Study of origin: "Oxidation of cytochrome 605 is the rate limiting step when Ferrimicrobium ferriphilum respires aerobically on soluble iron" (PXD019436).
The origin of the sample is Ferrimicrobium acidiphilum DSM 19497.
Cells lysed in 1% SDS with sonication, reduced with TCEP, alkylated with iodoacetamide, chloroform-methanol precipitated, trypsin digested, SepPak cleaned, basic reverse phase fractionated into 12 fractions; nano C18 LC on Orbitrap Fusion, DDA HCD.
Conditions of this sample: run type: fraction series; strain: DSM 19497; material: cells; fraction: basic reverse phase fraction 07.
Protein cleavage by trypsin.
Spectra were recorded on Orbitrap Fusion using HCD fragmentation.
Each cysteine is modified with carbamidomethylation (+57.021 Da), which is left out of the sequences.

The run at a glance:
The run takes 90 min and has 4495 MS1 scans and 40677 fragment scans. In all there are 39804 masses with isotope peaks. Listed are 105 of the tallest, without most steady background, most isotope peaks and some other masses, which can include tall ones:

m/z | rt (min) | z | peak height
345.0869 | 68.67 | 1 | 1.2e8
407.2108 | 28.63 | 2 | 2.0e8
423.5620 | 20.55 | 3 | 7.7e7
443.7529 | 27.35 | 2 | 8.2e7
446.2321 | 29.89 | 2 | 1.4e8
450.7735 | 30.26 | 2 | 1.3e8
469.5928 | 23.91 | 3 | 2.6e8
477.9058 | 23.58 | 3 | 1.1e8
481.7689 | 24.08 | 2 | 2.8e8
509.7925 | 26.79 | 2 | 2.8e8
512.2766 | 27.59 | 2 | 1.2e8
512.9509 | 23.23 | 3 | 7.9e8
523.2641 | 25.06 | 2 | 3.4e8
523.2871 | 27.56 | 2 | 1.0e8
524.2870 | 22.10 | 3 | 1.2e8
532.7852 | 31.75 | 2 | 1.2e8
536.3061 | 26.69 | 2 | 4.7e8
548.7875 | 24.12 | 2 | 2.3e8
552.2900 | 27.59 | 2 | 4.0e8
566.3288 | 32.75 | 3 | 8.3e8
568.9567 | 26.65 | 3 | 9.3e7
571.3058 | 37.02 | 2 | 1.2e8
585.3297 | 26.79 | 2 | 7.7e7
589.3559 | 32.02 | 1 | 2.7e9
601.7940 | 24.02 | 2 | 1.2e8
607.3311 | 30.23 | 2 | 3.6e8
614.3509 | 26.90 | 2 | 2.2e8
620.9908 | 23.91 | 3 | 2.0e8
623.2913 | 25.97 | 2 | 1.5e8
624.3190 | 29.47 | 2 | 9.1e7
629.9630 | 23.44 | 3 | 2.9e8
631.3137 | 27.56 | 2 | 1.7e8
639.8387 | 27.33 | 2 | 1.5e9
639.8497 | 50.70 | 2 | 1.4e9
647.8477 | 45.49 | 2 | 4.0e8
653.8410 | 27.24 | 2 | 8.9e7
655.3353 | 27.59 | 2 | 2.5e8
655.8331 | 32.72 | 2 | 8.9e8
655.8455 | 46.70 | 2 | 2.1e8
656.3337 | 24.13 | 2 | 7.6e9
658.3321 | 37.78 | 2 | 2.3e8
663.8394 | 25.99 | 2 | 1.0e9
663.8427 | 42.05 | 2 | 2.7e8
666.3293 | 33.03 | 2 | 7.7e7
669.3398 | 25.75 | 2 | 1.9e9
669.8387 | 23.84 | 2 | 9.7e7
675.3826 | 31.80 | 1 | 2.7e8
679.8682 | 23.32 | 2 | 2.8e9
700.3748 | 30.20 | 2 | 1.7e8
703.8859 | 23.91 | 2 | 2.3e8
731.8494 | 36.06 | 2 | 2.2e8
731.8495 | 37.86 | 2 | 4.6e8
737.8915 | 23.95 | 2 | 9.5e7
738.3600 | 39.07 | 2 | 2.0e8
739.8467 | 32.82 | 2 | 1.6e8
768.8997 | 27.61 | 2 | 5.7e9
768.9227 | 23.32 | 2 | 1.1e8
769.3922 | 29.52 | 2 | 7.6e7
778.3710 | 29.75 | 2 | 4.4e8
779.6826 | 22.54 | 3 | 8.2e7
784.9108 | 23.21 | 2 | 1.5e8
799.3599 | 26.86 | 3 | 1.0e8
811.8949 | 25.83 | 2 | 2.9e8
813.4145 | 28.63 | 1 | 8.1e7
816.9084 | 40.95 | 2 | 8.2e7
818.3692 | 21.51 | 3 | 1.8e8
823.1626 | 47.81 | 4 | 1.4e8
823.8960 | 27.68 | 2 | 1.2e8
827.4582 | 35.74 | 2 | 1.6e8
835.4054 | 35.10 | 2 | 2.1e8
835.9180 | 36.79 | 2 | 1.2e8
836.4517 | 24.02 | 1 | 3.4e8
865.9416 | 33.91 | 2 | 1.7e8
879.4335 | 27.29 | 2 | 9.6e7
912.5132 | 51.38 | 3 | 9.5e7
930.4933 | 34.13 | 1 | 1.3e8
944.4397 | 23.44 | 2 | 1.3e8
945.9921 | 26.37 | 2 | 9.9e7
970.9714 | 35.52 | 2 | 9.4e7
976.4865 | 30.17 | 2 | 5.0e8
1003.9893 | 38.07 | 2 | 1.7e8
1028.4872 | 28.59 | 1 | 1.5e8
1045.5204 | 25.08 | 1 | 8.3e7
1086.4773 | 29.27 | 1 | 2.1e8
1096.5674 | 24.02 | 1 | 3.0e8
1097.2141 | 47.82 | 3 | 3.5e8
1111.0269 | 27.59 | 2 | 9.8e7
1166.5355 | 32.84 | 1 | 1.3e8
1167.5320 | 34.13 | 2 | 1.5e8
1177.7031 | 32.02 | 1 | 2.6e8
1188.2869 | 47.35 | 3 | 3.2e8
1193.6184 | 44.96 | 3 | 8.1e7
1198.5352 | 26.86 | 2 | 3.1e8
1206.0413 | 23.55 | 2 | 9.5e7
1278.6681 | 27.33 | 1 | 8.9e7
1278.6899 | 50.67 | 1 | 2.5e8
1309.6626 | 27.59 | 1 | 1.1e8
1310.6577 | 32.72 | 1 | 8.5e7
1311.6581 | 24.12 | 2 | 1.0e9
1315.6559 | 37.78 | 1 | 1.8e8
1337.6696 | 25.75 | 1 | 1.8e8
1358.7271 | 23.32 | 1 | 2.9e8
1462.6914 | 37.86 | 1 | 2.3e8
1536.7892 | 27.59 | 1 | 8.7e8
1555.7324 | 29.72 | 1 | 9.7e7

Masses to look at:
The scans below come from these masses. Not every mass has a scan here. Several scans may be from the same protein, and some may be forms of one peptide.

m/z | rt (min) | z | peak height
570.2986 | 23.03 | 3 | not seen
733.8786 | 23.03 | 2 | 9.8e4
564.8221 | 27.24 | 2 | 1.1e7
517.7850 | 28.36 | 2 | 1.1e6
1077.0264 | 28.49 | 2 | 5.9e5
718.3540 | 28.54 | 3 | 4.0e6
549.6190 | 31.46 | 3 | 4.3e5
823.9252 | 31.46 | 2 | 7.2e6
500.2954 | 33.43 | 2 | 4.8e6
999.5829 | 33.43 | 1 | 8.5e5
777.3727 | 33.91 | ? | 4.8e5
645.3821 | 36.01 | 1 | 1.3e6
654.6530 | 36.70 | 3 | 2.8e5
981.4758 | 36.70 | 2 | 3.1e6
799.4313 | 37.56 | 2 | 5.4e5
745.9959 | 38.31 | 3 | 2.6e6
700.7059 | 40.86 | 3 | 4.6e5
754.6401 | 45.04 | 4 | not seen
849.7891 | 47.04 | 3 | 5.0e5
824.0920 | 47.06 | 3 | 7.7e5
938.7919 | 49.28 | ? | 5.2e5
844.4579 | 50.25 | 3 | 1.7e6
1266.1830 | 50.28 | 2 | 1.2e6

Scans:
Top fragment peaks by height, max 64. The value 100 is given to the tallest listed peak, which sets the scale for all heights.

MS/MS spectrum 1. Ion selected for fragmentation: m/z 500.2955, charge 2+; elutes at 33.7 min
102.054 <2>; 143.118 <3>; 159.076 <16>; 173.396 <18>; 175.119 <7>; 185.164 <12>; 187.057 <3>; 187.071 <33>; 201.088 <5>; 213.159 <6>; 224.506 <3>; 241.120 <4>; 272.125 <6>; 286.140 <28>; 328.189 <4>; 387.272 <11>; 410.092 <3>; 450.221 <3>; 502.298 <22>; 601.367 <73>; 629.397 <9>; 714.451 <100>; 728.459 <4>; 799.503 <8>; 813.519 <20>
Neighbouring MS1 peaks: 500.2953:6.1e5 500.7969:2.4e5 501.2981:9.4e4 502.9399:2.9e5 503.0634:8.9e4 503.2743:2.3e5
Hits:
#1 DAVIVDIVR: 0.99
Annotation: 714.451 = y6, 601.367 = y5, 187.071 = b2, 286.140 = b3, 502.298 = y4, 813.519 = y7, 159.076 = a2, 185.164 = VI-CO internal, 387.272 = y3, 175.119 = y1, 213.159 = VI internal, 328.189 = IVD internal

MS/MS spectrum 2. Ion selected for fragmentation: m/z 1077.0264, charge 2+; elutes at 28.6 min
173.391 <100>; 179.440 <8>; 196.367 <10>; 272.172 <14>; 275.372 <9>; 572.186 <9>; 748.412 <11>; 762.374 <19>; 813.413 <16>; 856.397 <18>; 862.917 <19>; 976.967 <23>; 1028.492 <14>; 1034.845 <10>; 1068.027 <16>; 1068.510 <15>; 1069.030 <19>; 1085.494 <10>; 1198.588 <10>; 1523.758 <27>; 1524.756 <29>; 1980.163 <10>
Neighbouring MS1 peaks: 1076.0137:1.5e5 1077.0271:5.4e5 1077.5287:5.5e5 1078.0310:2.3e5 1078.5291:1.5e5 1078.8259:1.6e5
Hits:
#1 TVIDGGSPIDLTQGTSDSHPR: 0.90
Annotation: 1524.756 = b16-H2O, 1523.758 = y14, 976.967 = y19++, 862.917 = y17++, 762.374 = y14++, 856.397 = y8, 1068.027 = prec-H2O++, 1068.510 = prec-NH3++, 272.172 = y2, 1198.588 = y11, 1085.494 = y10

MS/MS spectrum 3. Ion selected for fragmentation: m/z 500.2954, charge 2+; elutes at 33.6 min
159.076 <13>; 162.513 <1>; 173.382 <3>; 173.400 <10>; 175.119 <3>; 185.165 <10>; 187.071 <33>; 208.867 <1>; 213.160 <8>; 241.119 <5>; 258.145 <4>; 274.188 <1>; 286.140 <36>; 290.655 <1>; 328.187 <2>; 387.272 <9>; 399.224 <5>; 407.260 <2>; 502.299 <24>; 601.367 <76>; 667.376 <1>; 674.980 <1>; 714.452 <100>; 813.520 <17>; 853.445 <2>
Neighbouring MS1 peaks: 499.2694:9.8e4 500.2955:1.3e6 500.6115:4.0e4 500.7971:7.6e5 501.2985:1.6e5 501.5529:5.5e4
Same precursor as scan 1 and at about the same time. Recurring here: scan 1's b2, b3, y1, y3, y4, y5, y6 and y7.
Hits:
#1 DAVIVDIVR: 0.99
Annotation: 714.452 = y6, 601.367 = y5, 286.140 = b3, 187.071 = b2, 502.299 = y4, 813.520 = y7, 159.076 = a2, 185.165 = VI-CO internal, 387.272 = y3, 213.160 = VI internal, 399.224 = b4, 258.145 = a3, 175.119 = y1, 328.187 = IVD internal, 407.260 = y7++, 274.188 = y2

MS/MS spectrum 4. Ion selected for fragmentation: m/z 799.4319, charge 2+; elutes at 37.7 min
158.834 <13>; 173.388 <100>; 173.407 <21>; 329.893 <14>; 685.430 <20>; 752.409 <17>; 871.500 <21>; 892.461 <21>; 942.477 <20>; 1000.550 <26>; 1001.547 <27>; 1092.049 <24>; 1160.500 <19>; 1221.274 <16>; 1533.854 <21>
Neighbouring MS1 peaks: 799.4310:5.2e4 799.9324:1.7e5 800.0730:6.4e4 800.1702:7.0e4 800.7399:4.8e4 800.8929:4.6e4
Hits:
#1 AVADQLEADGLQVLR: 0.60
#2 another sequence or form: 0.40
Annotation: 1001.547 = y9 iso1, 1000.550 = y9, 871.500 = y8, 685.430 = y6

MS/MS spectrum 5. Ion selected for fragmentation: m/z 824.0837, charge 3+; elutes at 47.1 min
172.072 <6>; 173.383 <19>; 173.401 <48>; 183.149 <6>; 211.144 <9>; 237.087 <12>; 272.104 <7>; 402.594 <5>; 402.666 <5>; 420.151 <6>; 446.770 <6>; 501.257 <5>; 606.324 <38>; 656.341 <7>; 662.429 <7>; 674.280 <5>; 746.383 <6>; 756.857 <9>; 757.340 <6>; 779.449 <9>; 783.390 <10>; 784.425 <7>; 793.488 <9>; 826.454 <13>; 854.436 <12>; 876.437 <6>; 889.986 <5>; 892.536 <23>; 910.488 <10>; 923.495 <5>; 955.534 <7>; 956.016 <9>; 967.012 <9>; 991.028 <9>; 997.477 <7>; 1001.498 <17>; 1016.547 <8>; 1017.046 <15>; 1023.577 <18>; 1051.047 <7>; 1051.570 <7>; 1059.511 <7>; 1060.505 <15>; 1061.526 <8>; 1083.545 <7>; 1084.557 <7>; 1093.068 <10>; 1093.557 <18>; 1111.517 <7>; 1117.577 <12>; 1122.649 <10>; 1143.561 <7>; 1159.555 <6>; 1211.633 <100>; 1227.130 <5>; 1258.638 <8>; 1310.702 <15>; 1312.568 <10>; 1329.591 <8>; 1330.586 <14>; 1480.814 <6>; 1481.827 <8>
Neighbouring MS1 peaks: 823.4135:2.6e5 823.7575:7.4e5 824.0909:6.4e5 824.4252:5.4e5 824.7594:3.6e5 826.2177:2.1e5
Hits:
#1 GN(deam)LGM(ox)AMQGLAVVPLFAGWDLHR: 0.45
#2 GNLGM(ox)AMQ(deam)GLAVVPLFAGWDLHR: 0.25
#3 GNLGM(ox)AMQGLAVVPLFAGWDLHR with an M+1 precursor: 0.20
#4 another sequence or form: 0.10
The extra dalton could be deamidation or an isotope peak.
Annotation (first sequence): 1211.633 = y10, 606.324 = y10++, 1001.498 = y8, 1310.702 = y11, 854.436 = y7, 783.390 = y6, 1093.068 = y20++, 991.028 = y18++, 1481.827 = y13 iso1, 997.477 = b11-CH4SO, 1084.557 = y20-NH3++, 1480.814 = y13, 889.986 = y16++, 501.257 = y8++

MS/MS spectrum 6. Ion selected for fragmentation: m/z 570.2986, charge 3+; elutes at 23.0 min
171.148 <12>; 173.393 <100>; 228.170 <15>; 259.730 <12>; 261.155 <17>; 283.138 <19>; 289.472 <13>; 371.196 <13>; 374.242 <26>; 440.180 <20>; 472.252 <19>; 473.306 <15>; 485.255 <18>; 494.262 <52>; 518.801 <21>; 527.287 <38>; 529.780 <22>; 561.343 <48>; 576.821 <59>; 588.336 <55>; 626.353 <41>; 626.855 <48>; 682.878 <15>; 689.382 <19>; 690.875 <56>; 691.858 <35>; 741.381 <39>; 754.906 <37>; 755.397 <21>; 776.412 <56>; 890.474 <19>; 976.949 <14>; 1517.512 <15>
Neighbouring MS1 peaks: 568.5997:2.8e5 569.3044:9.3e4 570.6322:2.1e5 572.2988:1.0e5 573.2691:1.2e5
Hits:
#1 EAGAEVVVCSHLGRPK: 0.90
Annotation: 576.821 = y10++, 690.875 = y12++, 626.855 = y11++ iso1, 626.353 = y11++, 527.287 = y9++, 754.906 = y14++, 755.397 = b8, 440.180 = b5-H2O

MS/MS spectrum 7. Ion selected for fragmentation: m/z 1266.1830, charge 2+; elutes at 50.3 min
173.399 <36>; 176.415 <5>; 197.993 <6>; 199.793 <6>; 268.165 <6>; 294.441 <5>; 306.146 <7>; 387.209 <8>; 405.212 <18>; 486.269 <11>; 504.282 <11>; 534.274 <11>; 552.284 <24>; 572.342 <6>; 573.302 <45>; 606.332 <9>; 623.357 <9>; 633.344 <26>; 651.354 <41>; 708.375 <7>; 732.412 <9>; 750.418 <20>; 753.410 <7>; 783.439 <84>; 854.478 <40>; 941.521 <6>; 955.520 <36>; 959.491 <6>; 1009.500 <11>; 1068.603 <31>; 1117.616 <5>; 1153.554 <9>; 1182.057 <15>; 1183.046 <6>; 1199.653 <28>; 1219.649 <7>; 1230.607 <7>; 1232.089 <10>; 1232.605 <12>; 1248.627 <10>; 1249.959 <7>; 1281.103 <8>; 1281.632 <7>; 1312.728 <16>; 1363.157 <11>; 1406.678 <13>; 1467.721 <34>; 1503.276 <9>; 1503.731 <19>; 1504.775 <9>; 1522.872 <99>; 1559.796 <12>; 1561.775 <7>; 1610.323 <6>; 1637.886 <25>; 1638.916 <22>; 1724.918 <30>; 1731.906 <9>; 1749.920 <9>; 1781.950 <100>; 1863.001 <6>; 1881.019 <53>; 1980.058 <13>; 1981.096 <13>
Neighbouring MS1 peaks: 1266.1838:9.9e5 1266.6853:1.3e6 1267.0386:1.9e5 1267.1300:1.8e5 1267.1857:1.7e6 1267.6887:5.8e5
Hits:
#1 FVSFAVVGSDPILMLTAPIPATER: 0.99
Annotation: 1781.950 = y17, 1522.872 = y14, 783.439 = y7, 1881.019 = y18, 573.302 = y5, 651.354 = b6, 854.478 = y8, 955.520 = y9, 1068.603 = y10, 1724.918 = y16, 1199.653 = y11, 633.344 = b6-H2O, 1637.886 = y15, 552.284 = b5, 750.418 = b7, 405.212 = y3, 1312.728 = y12, 1980.058 = y19, 534.274 = b5-H2O, 1009.500 = b10, 623.357 = a6, 732.412 = b7-H2O, 306.146 = SFA internal, 1219.649 = b12, 1863.001 = y18-H2O

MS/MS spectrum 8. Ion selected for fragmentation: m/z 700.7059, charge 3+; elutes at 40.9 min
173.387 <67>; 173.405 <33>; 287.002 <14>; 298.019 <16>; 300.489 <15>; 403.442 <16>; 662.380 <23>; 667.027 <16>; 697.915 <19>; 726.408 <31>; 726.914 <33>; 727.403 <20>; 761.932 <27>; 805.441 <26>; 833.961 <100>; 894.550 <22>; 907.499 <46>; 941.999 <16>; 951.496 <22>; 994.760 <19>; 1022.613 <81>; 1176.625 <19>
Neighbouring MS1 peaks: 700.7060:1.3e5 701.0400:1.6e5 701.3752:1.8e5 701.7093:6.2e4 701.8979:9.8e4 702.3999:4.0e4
Hits:
#1 GAASFGSAGAMAVGAGIVHLVTR: 0.90
Annotation: 833.961 = y18++, 1022.613 = y10, 907.499 = y19++, 726.914 = y15++ iso1, 726.408 = y15++, 761.932 = y16++, 805.441 = y17++, 662.380 = y13++, 894.550 = y8, 941.999 = y20-H2O++

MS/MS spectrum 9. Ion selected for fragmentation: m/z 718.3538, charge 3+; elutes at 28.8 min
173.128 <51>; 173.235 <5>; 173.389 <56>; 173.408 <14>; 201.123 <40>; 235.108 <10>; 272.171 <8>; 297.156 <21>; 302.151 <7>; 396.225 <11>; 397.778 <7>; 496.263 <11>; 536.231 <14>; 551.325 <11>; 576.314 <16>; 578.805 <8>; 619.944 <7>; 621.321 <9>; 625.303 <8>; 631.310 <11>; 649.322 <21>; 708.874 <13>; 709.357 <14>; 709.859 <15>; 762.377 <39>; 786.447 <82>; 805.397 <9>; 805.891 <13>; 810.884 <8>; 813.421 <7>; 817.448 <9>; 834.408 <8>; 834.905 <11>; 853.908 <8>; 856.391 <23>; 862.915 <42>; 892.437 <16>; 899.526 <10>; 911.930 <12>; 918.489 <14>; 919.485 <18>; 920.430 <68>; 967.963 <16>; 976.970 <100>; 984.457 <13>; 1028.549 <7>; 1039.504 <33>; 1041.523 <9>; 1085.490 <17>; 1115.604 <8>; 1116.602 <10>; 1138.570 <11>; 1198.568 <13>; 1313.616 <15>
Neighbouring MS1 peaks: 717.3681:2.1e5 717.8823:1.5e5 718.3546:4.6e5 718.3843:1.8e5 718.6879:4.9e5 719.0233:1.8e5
The same neutral mass as scan 2, at another charge and at about the same time. Recurring here: that scan's y2, y8, y10, y11, y14++, y17++ and y19++.
Hits:
#1 TVIDGGSPIDLTQGTSDSHPR: 0.99
Annotation: 976.970 = y19++, 920.430 = y18++, 173.128 = a2, 862.915 = y17++, 201.123 = b2, 762.377 = y14++, 856.391 = y8, 1085.490 = y10, 967.963 = y19-H2O++, 1313.616 = y12, 709.357 = b8-H2O, 1198.568 = y11, 805.891 = y15++, 984.457 = y9, 496.263 = y4, 834.905 = y16++ iso1, 272.171 = y2, 834.408 = y16++, 853.908 = y17-H2O++

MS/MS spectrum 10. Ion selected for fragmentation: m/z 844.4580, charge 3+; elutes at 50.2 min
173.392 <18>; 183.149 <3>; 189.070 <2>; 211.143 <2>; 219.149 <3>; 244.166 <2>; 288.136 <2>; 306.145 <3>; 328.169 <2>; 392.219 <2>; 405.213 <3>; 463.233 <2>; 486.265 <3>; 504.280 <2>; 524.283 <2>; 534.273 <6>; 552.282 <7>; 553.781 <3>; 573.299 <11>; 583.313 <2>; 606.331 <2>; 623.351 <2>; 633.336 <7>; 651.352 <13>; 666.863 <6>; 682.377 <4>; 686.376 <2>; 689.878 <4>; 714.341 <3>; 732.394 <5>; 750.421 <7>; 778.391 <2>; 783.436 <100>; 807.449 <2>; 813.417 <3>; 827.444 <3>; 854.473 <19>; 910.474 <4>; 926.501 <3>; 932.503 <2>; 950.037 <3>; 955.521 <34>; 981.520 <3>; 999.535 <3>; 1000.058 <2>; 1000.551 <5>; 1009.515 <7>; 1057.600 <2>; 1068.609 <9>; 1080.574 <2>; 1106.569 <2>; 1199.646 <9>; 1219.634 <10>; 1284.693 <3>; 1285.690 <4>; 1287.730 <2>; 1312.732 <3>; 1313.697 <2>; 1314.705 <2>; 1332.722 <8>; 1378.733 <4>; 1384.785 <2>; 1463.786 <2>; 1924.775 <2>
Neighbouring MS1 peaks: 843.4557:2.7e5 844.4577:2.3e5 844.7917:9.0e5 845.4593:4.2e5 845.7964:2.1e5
The same neutral mass as scan 7, at another charge and at about the same time. Recurring here: that scan's y3, y5, y7, y8, y9, y10, y11 and y12.
Hits:
#1 FVSFAVVGSDPILMLTAPIPATER: 0.99
Annotation: 783.436 = y7, 955.521 = y9, 854.473 = y8, 651.352 = b6, 573.299 = y5, 1219.634 = b12, 1068.609 = y10, 1199.646 = y11, 1332.722 = b13, 750.421 = b7, 633.336 = b6-H2O, 552.282 = b5, 534.273 = b5-H2O, 306.145 = SFA internal, 183.149 = PI-CO internal, 1312.732 = y12, 405.213 = y3, 219.149 = a2, 1314.705 = b13-H2O, 807.449 = b8, 392.219 = y7++, 932.503 = y18-NH3++, 463.233 = b4-H2O, 288.136 = SFA-H2O internal, 686.376 = y6, 211.143 = PI internal

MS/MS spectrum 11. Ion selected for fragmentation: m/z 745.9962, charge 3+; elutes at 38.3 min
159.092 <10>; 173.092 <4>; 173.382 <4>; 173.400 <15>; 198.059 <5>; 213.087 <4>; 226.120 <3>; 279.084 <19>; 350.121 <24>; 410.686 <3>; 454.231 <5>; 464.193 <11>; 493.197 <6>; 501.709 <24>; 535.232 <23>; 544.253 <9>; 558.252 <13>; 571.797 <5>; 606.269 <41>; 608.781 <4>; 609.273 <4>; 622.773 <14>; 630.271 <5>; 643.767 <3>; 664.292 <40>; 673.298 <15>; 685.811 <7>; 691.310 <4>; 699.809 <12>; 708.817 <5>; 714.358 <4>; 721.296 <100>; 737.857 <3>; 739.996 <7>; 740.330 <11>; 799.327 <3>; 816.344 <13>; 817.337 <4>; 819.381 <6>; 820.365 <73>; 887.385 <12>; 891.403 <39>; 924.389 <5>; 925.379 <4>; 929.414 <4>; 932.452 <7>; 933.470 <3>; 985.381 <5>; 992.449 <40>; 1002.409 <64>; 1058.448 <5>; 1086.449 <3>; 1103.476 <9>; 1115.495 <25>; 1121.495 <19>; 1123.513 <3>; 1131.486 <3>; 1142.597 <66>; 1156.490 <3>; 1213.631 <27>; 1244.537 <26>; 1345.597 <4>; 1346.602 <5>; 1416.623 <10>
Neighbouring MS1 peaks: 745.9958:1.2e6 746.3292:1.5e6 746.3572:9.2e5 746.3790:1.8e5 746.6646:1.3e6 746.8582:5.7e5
Hits:
#1 WGDRDWADIETAVDAACER: 0.99
Annotation: 721.296 = y6, 820.365 = y7, 1002.409 = b8, 606.269 = y5, 992.449 = y9, 664.292 = b11-H2O++, 891.403 = y8, 1244.537 = b10, 1115.495 = b9, 501.709 = b8++, 535.232 = y4, 1121.495 = y10, 673.298 = b11++, 622.773 = b10++, 816.344 = b6, 558.252 = b9++, 699.809 = b12-H2O++, 887.385 = b7, 464.193 = y3, 740.330 = prec-NH3+++, 1416.623 = b12, 159.092 = immonium W, 1103.476 = y10-H2O, 739.996 = prec-H2O+++, 493.197 = b8-NH3++, 708.817 = b12++, 630.271 = b5, 1346.602 = b11 iso1, 985.381 = b8-NH3, 1345.597 = b11, 173.092 = TA internal, 410.686 = y7++, 799.327 = b6-NH3
Probable second peptide in the scan: M(ox)MAPILDEIAEDK [z=2] - 279.084 = b2, 350.121 = b3, 819.381 = y7, 1142.597 = y10, 1213.631 = y11

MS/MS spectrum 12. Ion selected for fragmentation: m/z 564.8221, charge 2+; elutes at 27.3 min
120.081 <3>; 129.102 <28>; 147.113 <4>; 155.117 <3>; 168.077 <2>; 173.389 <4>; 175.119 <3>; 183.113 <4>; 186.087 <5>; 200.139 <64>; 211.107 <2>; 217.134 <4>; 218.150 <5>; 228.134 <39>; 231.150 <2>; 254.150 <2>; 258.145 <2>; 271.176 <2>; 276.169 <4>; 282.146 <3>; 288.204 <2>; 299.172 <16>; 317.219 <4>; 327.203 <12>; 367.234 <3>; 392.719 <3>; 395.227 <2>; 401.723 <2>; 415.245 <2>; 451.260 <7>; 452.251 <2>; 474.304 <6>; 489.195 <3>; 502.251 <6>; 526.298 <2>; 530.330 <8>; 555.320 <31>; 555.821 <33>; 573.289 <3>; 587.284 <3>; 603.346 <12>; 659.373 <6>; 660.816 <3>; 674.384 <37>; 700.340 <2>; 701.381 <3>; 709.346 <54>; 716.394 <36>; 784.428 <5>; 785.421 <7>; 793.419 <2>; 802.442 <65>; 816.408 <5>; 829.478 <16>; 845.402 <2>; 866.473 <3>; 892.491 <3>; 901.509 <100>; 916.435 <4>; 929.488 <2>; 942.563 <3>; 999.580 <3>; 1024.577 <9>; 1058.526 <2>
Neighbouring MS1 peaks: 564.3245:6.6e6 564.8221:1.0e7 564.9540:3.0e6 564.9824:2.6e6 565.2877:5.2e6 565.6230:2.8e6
Hits:
#1 NIVQAESVIR: 0.99
Annotation: 901.509 = y8, 802.442 = y7, 200.139 = a2, 228.134 = b2, 674.384 = y6, 555.821 = prec-H2O++, 299.172 = VQA internal, 603.346 = y5, 327.203 = b3, 451.260 = y8++, 785.421 = y7-NH3, 474.304 = y4, 784.428 = y7-H2O, 175.119 = y1, 392.719 = y7-H2O++, 288.204 = y2, 271.176 = y2-NH3, 211.107 = b2-NH3, 401.723 = y7++, 526.298 = b5

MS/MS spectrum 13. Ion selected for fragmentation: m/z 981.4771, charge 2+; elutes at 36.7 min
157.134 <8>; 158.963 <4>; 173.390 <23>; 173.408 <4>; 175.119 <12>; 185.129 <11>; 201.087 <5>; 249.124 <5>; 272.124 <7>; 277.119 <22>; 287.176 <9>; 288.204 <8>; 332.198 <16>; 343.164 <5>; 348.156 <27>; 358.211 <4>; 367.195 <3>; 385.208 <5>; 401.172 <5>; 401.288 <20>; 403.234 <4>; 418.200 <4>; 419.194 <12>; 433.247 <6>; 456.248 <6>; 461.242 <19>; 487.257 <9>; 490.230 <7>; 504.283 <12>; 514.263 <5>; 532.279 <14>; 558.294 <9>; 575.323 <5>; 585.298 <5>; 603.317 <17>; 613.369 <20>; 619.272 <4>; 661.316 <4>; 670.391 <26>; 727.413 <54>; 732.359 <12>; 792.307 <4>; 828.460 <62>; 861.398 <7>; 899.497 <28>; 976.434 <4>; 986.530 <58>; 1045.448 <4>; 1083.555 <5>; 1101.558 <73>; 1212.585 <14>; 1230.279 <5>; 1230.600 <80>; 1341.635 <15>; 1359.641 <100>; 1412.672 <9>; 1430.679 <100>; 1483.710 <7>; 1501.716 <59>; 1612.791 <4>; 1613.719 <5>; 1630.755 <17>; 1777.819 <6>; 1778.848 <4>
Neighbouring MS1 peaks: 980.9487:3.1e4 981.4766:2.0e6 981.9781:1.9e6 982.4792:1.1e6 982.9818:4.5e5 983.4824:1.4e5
Hits:
#1 ALFEAAQ(deam)EDSATGGPDLLR: 0.99
Annotation: 1430.679 = y14, 1359.641 = y13, 1230.600 = y12, 1101.558 = y11, 828.460 = y8, 1501.716 = y15, 986.530 = y10, 727.413 = y7, 899.497 = y9, 348.156 = FEA internal, 670.391 = y6, 277.119 = FE internal, 401.288 = y3, 613.369 = y5, 461.242 = b4, 603.317 = b6, 1630.755 = y16, 332.198 = b3, 1341.635 = y13-H2O, 532.279 = b5, 1212.585 = y12-H2O, 504.283 = a5, 175.119 = y1, 732.359 = b7, 419.194 = FEAA internal, 185.129 = b2, 1412.672 = y14-H2O, 157.134 = a2, 288.204 = y2, 1483.710 = y15-H2O, 861.398 = b8, 272.124 = EAA internal, 1777.819 = y17, 433.247 = a4, 575.323 = a6, 201.087 = EA internal, 514.263 = b5-H2O, 249.124 = FE-CO internal, 1083.555 = y11-H2O, 1045.448 = b10-H2O, 976.434 = b9

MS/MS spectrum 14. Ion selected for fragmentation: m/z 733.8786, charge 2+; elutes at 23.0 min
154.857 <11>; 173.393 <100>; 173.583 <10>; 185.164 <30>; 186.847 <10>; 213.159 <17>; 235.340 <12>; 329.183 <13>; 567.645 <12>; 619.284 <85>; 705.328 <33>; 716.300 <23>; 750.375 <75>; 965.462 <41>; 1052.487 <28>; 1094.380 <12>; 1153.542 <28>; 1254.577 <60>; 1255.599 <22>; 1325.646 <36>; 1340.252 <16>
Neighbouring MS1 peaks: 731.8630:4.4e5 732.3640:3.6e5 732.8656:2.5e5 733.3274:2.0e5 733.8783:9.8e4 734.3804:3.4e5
Hits:
#1 VITTSSQPSEVYR: 0.90
Annotation: 619.284 = y11-NH3++, 750.375 = y6, 1254.577 = y11, 965.462 = y8, 185.164 = a2, 1153.542 = y10, 1052.487 = y9, 213.159 = b2

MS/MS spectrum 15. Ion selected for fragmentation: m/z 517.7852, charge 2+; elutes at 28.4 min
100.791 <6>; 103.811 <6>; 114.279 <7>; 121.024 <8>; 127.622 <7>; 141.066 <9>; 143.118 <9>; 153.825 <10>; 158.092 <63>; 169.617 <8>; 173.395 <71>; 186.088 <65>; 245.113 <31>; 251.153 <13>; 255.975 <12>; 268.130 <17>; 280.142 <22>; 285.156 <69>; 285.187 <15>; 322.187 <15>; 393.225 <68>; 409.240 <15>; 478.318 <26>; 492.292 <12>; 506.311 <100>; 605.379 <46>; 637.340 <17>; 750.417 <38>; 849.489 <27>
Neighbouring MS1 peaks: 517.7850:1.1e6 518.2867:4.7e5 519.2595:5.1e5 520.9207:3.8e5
Hits:
#1 NAVLAAHLPE: 0.85
#2 another sequence or form: 0.15
Annotation: 285.156 = b3, 393.225 = LAAH internal, 186.088 = b2, 158.092 = a2, 750.417 = y7, 245.113 = y2, 849.489 = y8, 280.142 = AAH internal, 268.130 = b3-NH3, 637.340 = y6, 322.187 = AHL internal, 251.153 = HL internal

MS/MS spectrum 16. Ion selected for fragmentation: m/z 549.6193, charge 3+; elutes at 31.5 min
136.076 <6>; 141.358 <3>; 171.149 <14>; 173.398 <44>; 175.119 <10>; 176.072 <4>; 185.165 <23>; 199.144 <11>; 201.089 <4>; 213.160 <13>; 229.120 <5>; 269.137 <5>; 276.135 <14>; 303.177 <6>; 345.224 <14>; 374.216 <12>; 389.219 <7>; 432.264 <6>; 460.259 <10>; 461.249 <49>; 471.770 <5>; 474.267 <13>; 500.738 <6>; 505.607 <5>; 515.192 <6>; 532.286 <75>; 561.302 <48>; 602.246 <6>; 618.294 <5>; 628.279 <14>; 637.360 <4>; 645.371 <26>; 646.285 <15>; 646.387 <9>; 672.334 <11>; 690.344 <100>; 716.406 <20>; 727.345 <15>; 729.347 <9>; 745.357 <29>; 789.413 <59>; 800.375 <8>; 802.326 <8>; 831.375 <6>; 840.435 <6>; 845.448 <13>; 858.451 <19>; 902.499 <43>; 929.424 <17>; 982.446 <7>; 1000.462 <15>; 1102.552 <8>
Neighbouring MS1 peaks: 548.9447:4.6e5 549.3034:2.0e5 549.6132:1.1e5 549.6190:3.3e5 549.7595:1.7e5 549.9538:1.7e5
Hits:
#1 IVADCSVLVESEVAR: 0.99
Annotation: 690.344 = y6, 789.413 = y7, 561.302 = y5, 902.499 = y8, 745.357 = b7, 185.165 = a2, 858.451 = b8, 727.345 = b7-H2O, 646.285 = b6, 628.279 = b6-H2O, 345.224 = y3, 213.160 = b2, 474.267 = y4, 672.334 = y6-H2O, 175.119 = y1, 840.435 = b8-H2O, 618.294 = a6, 229.120 = y4-NH3++

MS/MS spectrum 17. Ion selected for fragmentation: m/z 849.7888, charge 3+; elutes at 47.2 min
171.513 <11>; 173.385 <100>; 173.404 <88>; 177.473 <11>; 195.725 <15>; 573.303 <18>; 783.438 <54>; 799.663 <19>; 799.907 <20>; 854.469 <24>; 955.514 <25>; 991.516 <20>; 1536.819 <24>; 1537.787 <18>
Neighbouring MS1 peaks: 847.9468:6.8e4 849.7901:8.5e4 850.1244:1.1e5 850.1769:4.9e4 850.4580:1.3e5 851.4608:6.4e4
Relative to scan 10, this peptide measures about 15.99 Da heavier. The peaks in common include scan 10's y5, y7, y8 and y9.
Hits:
#1 FVSFAVVGSDPILM(ox)LTAPIPATER: 0.60
#2 another sequence or form: 0.40
Annotation: 783.438 = y7, 955.514 = y9, 854.469 = y8, 573.303 = y5

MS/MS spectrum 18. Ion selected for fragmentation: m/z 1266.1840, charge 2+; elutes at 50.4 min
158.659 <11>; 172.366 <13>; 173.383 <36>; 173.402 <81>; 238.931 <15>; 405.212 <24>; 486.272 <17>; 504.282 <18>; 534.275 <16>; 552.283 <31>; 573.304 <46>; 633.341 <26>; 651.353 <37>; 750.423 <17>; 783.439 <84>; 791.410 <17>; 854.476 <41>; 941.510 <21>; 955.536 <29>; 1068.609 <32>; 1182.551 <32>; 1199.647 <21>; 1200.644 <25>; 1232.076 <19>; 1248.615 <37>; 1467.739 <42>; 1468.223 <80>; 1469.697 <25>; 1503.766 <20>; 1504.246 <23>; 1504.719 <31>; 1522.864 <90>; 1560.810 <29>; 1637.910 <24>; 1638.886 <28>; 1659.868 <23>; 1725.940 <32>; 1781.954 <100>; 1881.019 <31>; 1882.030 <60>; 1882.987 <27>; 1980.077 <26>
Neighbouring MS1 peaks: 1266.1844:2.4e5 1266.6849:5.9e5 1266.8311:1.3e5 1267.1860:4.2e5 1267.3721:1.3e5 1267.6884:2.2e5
The same neutral mass as scan 10, at another charge and at about the same time. The peaks in common include scan 10's b7, y3, y5, y7, y8, y9, y10 and y11.
Hits:
#1 FVSFAVVGSDPILMLTAPIPATER: 0.99
Annotation: 1781.954 = y17, 1522.864 = y14, 783.439 = y7, 1882.030 = y18 iso1, 573.304 = y5, 854.476 = y8, 651.353 = b6, 1068.609 = y10, 1881.019 = y18, 552.283 = b5, 955.536 = y9, 633.341 = b6-H2O, 1980.077 = y19, 1200.644 = y11 iso1, 405.212 = y3, 1637.910 = y15, 1199.647 = y11, 750.423 = b7, 534.275 = b5-H2O

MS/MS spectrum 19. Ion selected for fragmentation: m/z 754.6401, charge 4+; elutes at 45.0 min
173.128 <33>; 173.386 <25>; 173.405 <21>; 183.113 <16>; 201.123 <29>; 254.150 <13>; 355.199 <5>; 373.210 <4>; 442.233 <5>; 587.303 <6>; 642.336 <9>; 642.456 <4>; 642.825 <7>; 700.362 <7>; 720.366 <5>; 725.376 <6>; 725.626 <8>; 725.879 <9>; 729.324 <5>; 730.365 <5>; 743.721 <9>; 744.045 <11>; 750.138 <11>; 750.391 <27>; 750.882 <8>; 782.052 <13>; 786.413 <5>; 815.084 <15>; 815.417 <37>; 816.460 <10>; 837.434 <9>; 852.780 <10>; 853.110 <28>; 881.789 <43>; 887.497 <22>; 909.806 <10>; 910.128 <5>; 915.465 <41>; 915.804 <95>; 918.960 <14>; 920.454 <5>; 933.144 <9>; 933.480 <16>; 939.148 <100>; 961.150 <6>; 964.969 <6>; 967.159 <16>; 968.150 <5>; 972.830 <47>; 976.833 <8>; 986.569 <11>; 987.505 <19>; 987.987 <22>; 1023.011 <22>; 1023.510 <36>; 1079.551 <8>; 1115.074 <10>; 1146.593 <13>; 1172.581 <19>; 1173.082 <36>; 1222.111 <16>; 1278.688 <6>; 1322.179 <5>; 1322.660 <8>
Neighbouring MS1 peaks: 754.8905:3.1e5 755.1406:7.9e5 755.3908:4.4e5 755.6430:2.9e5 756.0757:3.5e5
Hits:
#1 VTATSLVDAIAHYYGGLHCVASAQELLR: 0.99
Annotation: 939.148 = y26+++, 915.804 = y25+++ iso1, 972.830 = y27+++, 881.789 = y24+++, 915.465 = y25+++, 815.417 = y22+++ iso1, 1173.082 = y21++ iso1, 1023.510 = y18++ iso1, 173.128 = a2, 201.123 = b2, 853.110 = y23+++ iso1, 750.391 = prec-NH3++++, 887.497 = y8, 1023.011 = y18++, 987.505 = y17++, 1172.581 = y21++, 1222.111 = y22++, 183.113 = b2-H2O, 815.084 = y22+++, 918.960 = y16++, 254.150 = b3-H2O, 1146.593 = y10, 782.052 = y21+++, 750.138 = prec-H2O++++, 986.569 = y9, 852.780 = y23+++, 816.460 = y7, 1115.074 = y20++, 743.721 = y20+++, 642.336 = y11++, 837.434 = y15++, 1079.551 = y19++, 910.128 = b26+++, 1322.179 = y24++, 355.199 = b4-H2O, 442.233 = b5-H2O, 373.210 = b4

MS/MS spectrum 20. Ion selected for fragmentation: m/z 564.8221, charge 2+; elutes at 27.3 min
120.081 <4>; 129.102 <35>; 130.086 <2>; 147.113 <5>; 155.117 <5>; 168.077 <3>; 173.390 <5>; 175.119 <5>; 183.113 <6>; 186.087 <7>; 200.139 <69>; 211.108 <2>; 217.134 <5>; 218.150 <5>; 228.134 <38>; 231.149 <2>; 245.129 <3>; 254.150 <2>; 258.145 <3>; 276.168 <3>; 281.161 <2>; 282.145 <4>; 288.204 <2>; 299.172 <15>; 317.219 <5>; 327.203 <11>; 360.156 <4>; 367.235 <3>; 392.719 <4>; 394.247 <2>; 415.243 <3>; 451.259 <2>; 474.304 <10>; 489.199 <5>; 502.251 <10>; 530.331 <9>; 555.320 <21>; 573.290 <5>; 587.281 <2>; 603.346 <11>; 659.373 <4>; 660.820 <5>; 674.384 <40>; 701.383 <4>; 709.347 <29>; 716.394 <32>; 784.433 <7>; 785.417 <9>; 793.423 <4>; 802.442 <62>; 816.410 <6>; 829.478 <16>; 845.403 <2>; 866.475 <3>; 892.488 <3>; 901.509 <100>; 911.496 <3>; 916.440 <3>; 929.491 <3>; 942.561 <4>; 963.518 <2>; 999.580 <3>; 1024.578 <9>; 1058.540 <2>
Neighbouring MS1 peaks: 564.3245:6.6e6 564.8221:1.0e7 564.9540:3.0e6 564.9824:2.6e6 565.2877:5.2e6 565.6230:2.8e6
The same precursor as scan 12 and at about the same time. Shared peaks include scan 12's y1, y2, y4, y5, y6, y7, y8 and y8++.
Hits:
#1 NIVQAESVIR: 0.99
Annotation: 901.509 = y8, 200.139 = a2, 802.442 = y7, 674.384 = y6, 228.134 = b2, 299.172 = VQA internal, 603.346 = y5, 327.203 = b3, 474.304 = y4, 785.417 = y7-NH3, 784.433 = y7-H2O, 175.119 = y1, 392.719 = y7-H2O++, 451.259 = y8++, 288.204 = y2, 211.108 = b2-NH3

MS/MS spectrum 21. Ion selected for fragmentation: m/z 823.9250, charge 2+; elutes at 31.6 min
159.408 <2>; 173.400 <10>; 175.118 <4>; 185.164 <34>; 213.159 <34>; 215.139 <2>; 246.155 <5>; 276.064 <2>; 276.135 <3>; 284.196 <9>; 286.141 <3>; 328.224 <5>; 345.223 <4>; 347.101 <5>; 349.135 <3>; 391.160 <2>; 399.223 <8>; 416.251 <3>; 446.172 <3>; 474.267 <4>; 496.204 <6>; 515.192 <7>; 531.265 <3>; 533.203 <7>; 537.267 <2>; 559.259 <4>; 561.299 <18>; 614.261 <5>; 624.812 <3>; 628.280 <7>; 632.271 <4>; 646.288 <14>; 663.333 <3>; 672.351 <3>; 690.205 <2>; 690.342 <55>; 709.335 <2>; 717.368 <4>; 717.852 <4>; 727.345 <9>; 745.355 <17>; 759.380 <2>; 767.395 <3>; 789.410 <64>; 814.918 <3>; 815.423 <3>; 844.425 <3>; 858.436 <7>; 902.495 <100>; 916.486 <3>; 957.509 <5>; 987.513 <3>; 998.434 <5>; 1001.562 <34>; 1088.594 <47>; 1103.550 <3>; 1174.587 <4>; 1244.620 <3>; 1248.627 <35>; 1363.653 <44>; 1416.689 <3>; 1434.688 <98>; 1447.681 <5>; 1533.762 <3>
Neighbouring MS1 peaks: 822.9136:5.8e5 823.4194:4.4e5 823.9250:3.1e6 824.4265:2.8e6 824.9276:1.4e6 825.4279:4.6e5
Same neutral mass as scan 16, in a different charge state and at about the same time. Shared peaks include scan 16's b8, y1, y3, y4, y5, y6, y7 and y8.
Hits:
#1 IVADCSVLVESEVAR: 0.99
Annotation: 902.495 = y8, 1434.688 = y13, 789.410 = y7, 690.342 = y6, 1088.594 = y10, 1363.653 = y12, 1248.627 = y11, 1001.562 = y9, 185.164 = a2, 213.159 = b2, 561.299 = y5, 745.355 = b7, 646.288 = b6, 727.345 = b7-H2O, 284.196 = b3, 399.223 = b4, 858.436 = b8, 628.280 = b6-H2O, 347.101 = ADC internal, 246.155 = y2, 957.509 = b9, 559.259 = b5, 345.223 = y3, 717.852 = y13++, 474.267 = y4, 175.118 = y1, 1416.689 = y13-H2O, 1533.762 = y14, 446.172 = VADC internal, 624.812 = y11++, 815.423 = prec-H2O++ iso1, 286.141 = VAD internal, 814.918 = prec-H2O++, 709.335 = y13-NH3++, 276.064 = DC internal

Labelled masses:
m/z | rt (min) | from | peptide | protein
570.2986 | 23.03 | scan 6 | EAGAEVVVCSHLGRPK | pgk
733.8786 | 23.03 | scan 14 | VITTSSQPSEVYR | ptpA3
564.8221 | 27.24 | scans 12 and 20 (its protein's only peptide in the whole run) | NIVQAESVIR | Acyl-coenzyme A thioesterase THEM4 (A0A0D8FYJ2) (rests on one peptide)
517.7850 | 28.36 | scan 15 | NAVLAAHLPE | pcaF1
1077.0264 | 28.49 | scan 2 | TVIDGGSPIDLTQGTSDSHPR | ptpA3
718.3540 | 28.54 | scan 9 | TVIDGGSPIDLTQGTSDSHPR | ptpA3
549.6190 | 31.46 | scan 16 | IVADCSVLVESEVAR | atpD2
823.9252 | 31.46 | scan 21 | IVADCSVLVESEVAR | atpD2
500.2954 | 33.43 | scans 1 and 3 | DAVIVDIVR | pcaF1
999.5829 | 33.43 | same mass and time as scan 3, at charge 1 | DAVIVDIVR | pcaF1
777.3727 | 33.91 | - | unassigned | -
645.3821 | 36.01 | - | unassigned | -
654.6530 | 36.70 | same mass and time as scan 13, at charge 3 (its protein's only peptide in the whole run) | ALFEAAQ(deam)EDSATGGPDLLR | prcB (rests on one peptide)
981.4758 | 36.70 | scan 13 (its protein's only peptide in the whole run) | ALFEAAQ(deam)EDSATGGPDLLR | prcB (rests on one peptide)
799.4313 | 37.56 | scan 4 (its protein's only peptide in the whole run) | AVADQLEADGLQVLR (uncertain) | fabG7, if the peptide is right (rests on one peptide)
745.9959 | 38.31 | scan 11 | WGDRDWADIETAVDAACER | ptpA3
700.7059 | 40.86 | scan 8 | GAASFGSAGAMAVGAGIVHLVTR | nnr
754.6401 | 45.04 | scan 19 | VTATSLVDAIAHYYGGLHCVASAQELLR | nnr
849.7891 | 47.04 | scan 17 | FVSFAVVGSDPILM(ox)LTAPIPATER (uncertain) | pcaF1, if the peptide is right
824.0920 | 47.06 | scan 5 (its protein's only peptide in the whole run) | GN(deam)LGM(ox)AMQGLAVVPLFAGWDLHR (uncertain) | prcB (rests on one peptide)
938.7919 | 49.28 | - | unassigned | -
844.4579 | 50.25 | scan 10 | FVSFAVVGSDPILMLTAPIPATER | pcaF1
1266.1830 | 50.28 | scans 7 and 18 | FVSFAVVGSDPILMLTAPIPATER | pcaF1

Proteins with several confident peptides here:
- Scans 1, 3, 7, 10, 15 and 18: 3 peptides of Beta-ketoadipyl-CoA thiolase (pcaF1, A0A0D8FWB8). These scans cover residues 3-11, 69-78 and 274-297 of its 392 residues. Scan 17 may belong here too.
- Scans 2, 9, 11 and 14: 3 peptides of Prolyl tripeptidyl peptidase (ptpA3, A0A0D8FQ80). These scans cover residues 47-67, 362-374 and 482-500 of its 660 residues.
- Scans 5 and 13: 2 peptides of Proteasome subunit beta (prcB, A0A0D8FX72). These scans cover residues 135-157 and 211-229 of its 269 residues.
- Scans 8 and 19: 2 peptides of ADP-dependent (S)-NAD(P)H-hydrate dehydratase (nnr, A0A0D8FWW0). These scans cover residues 220-242 and 439-466 of its 466 residues.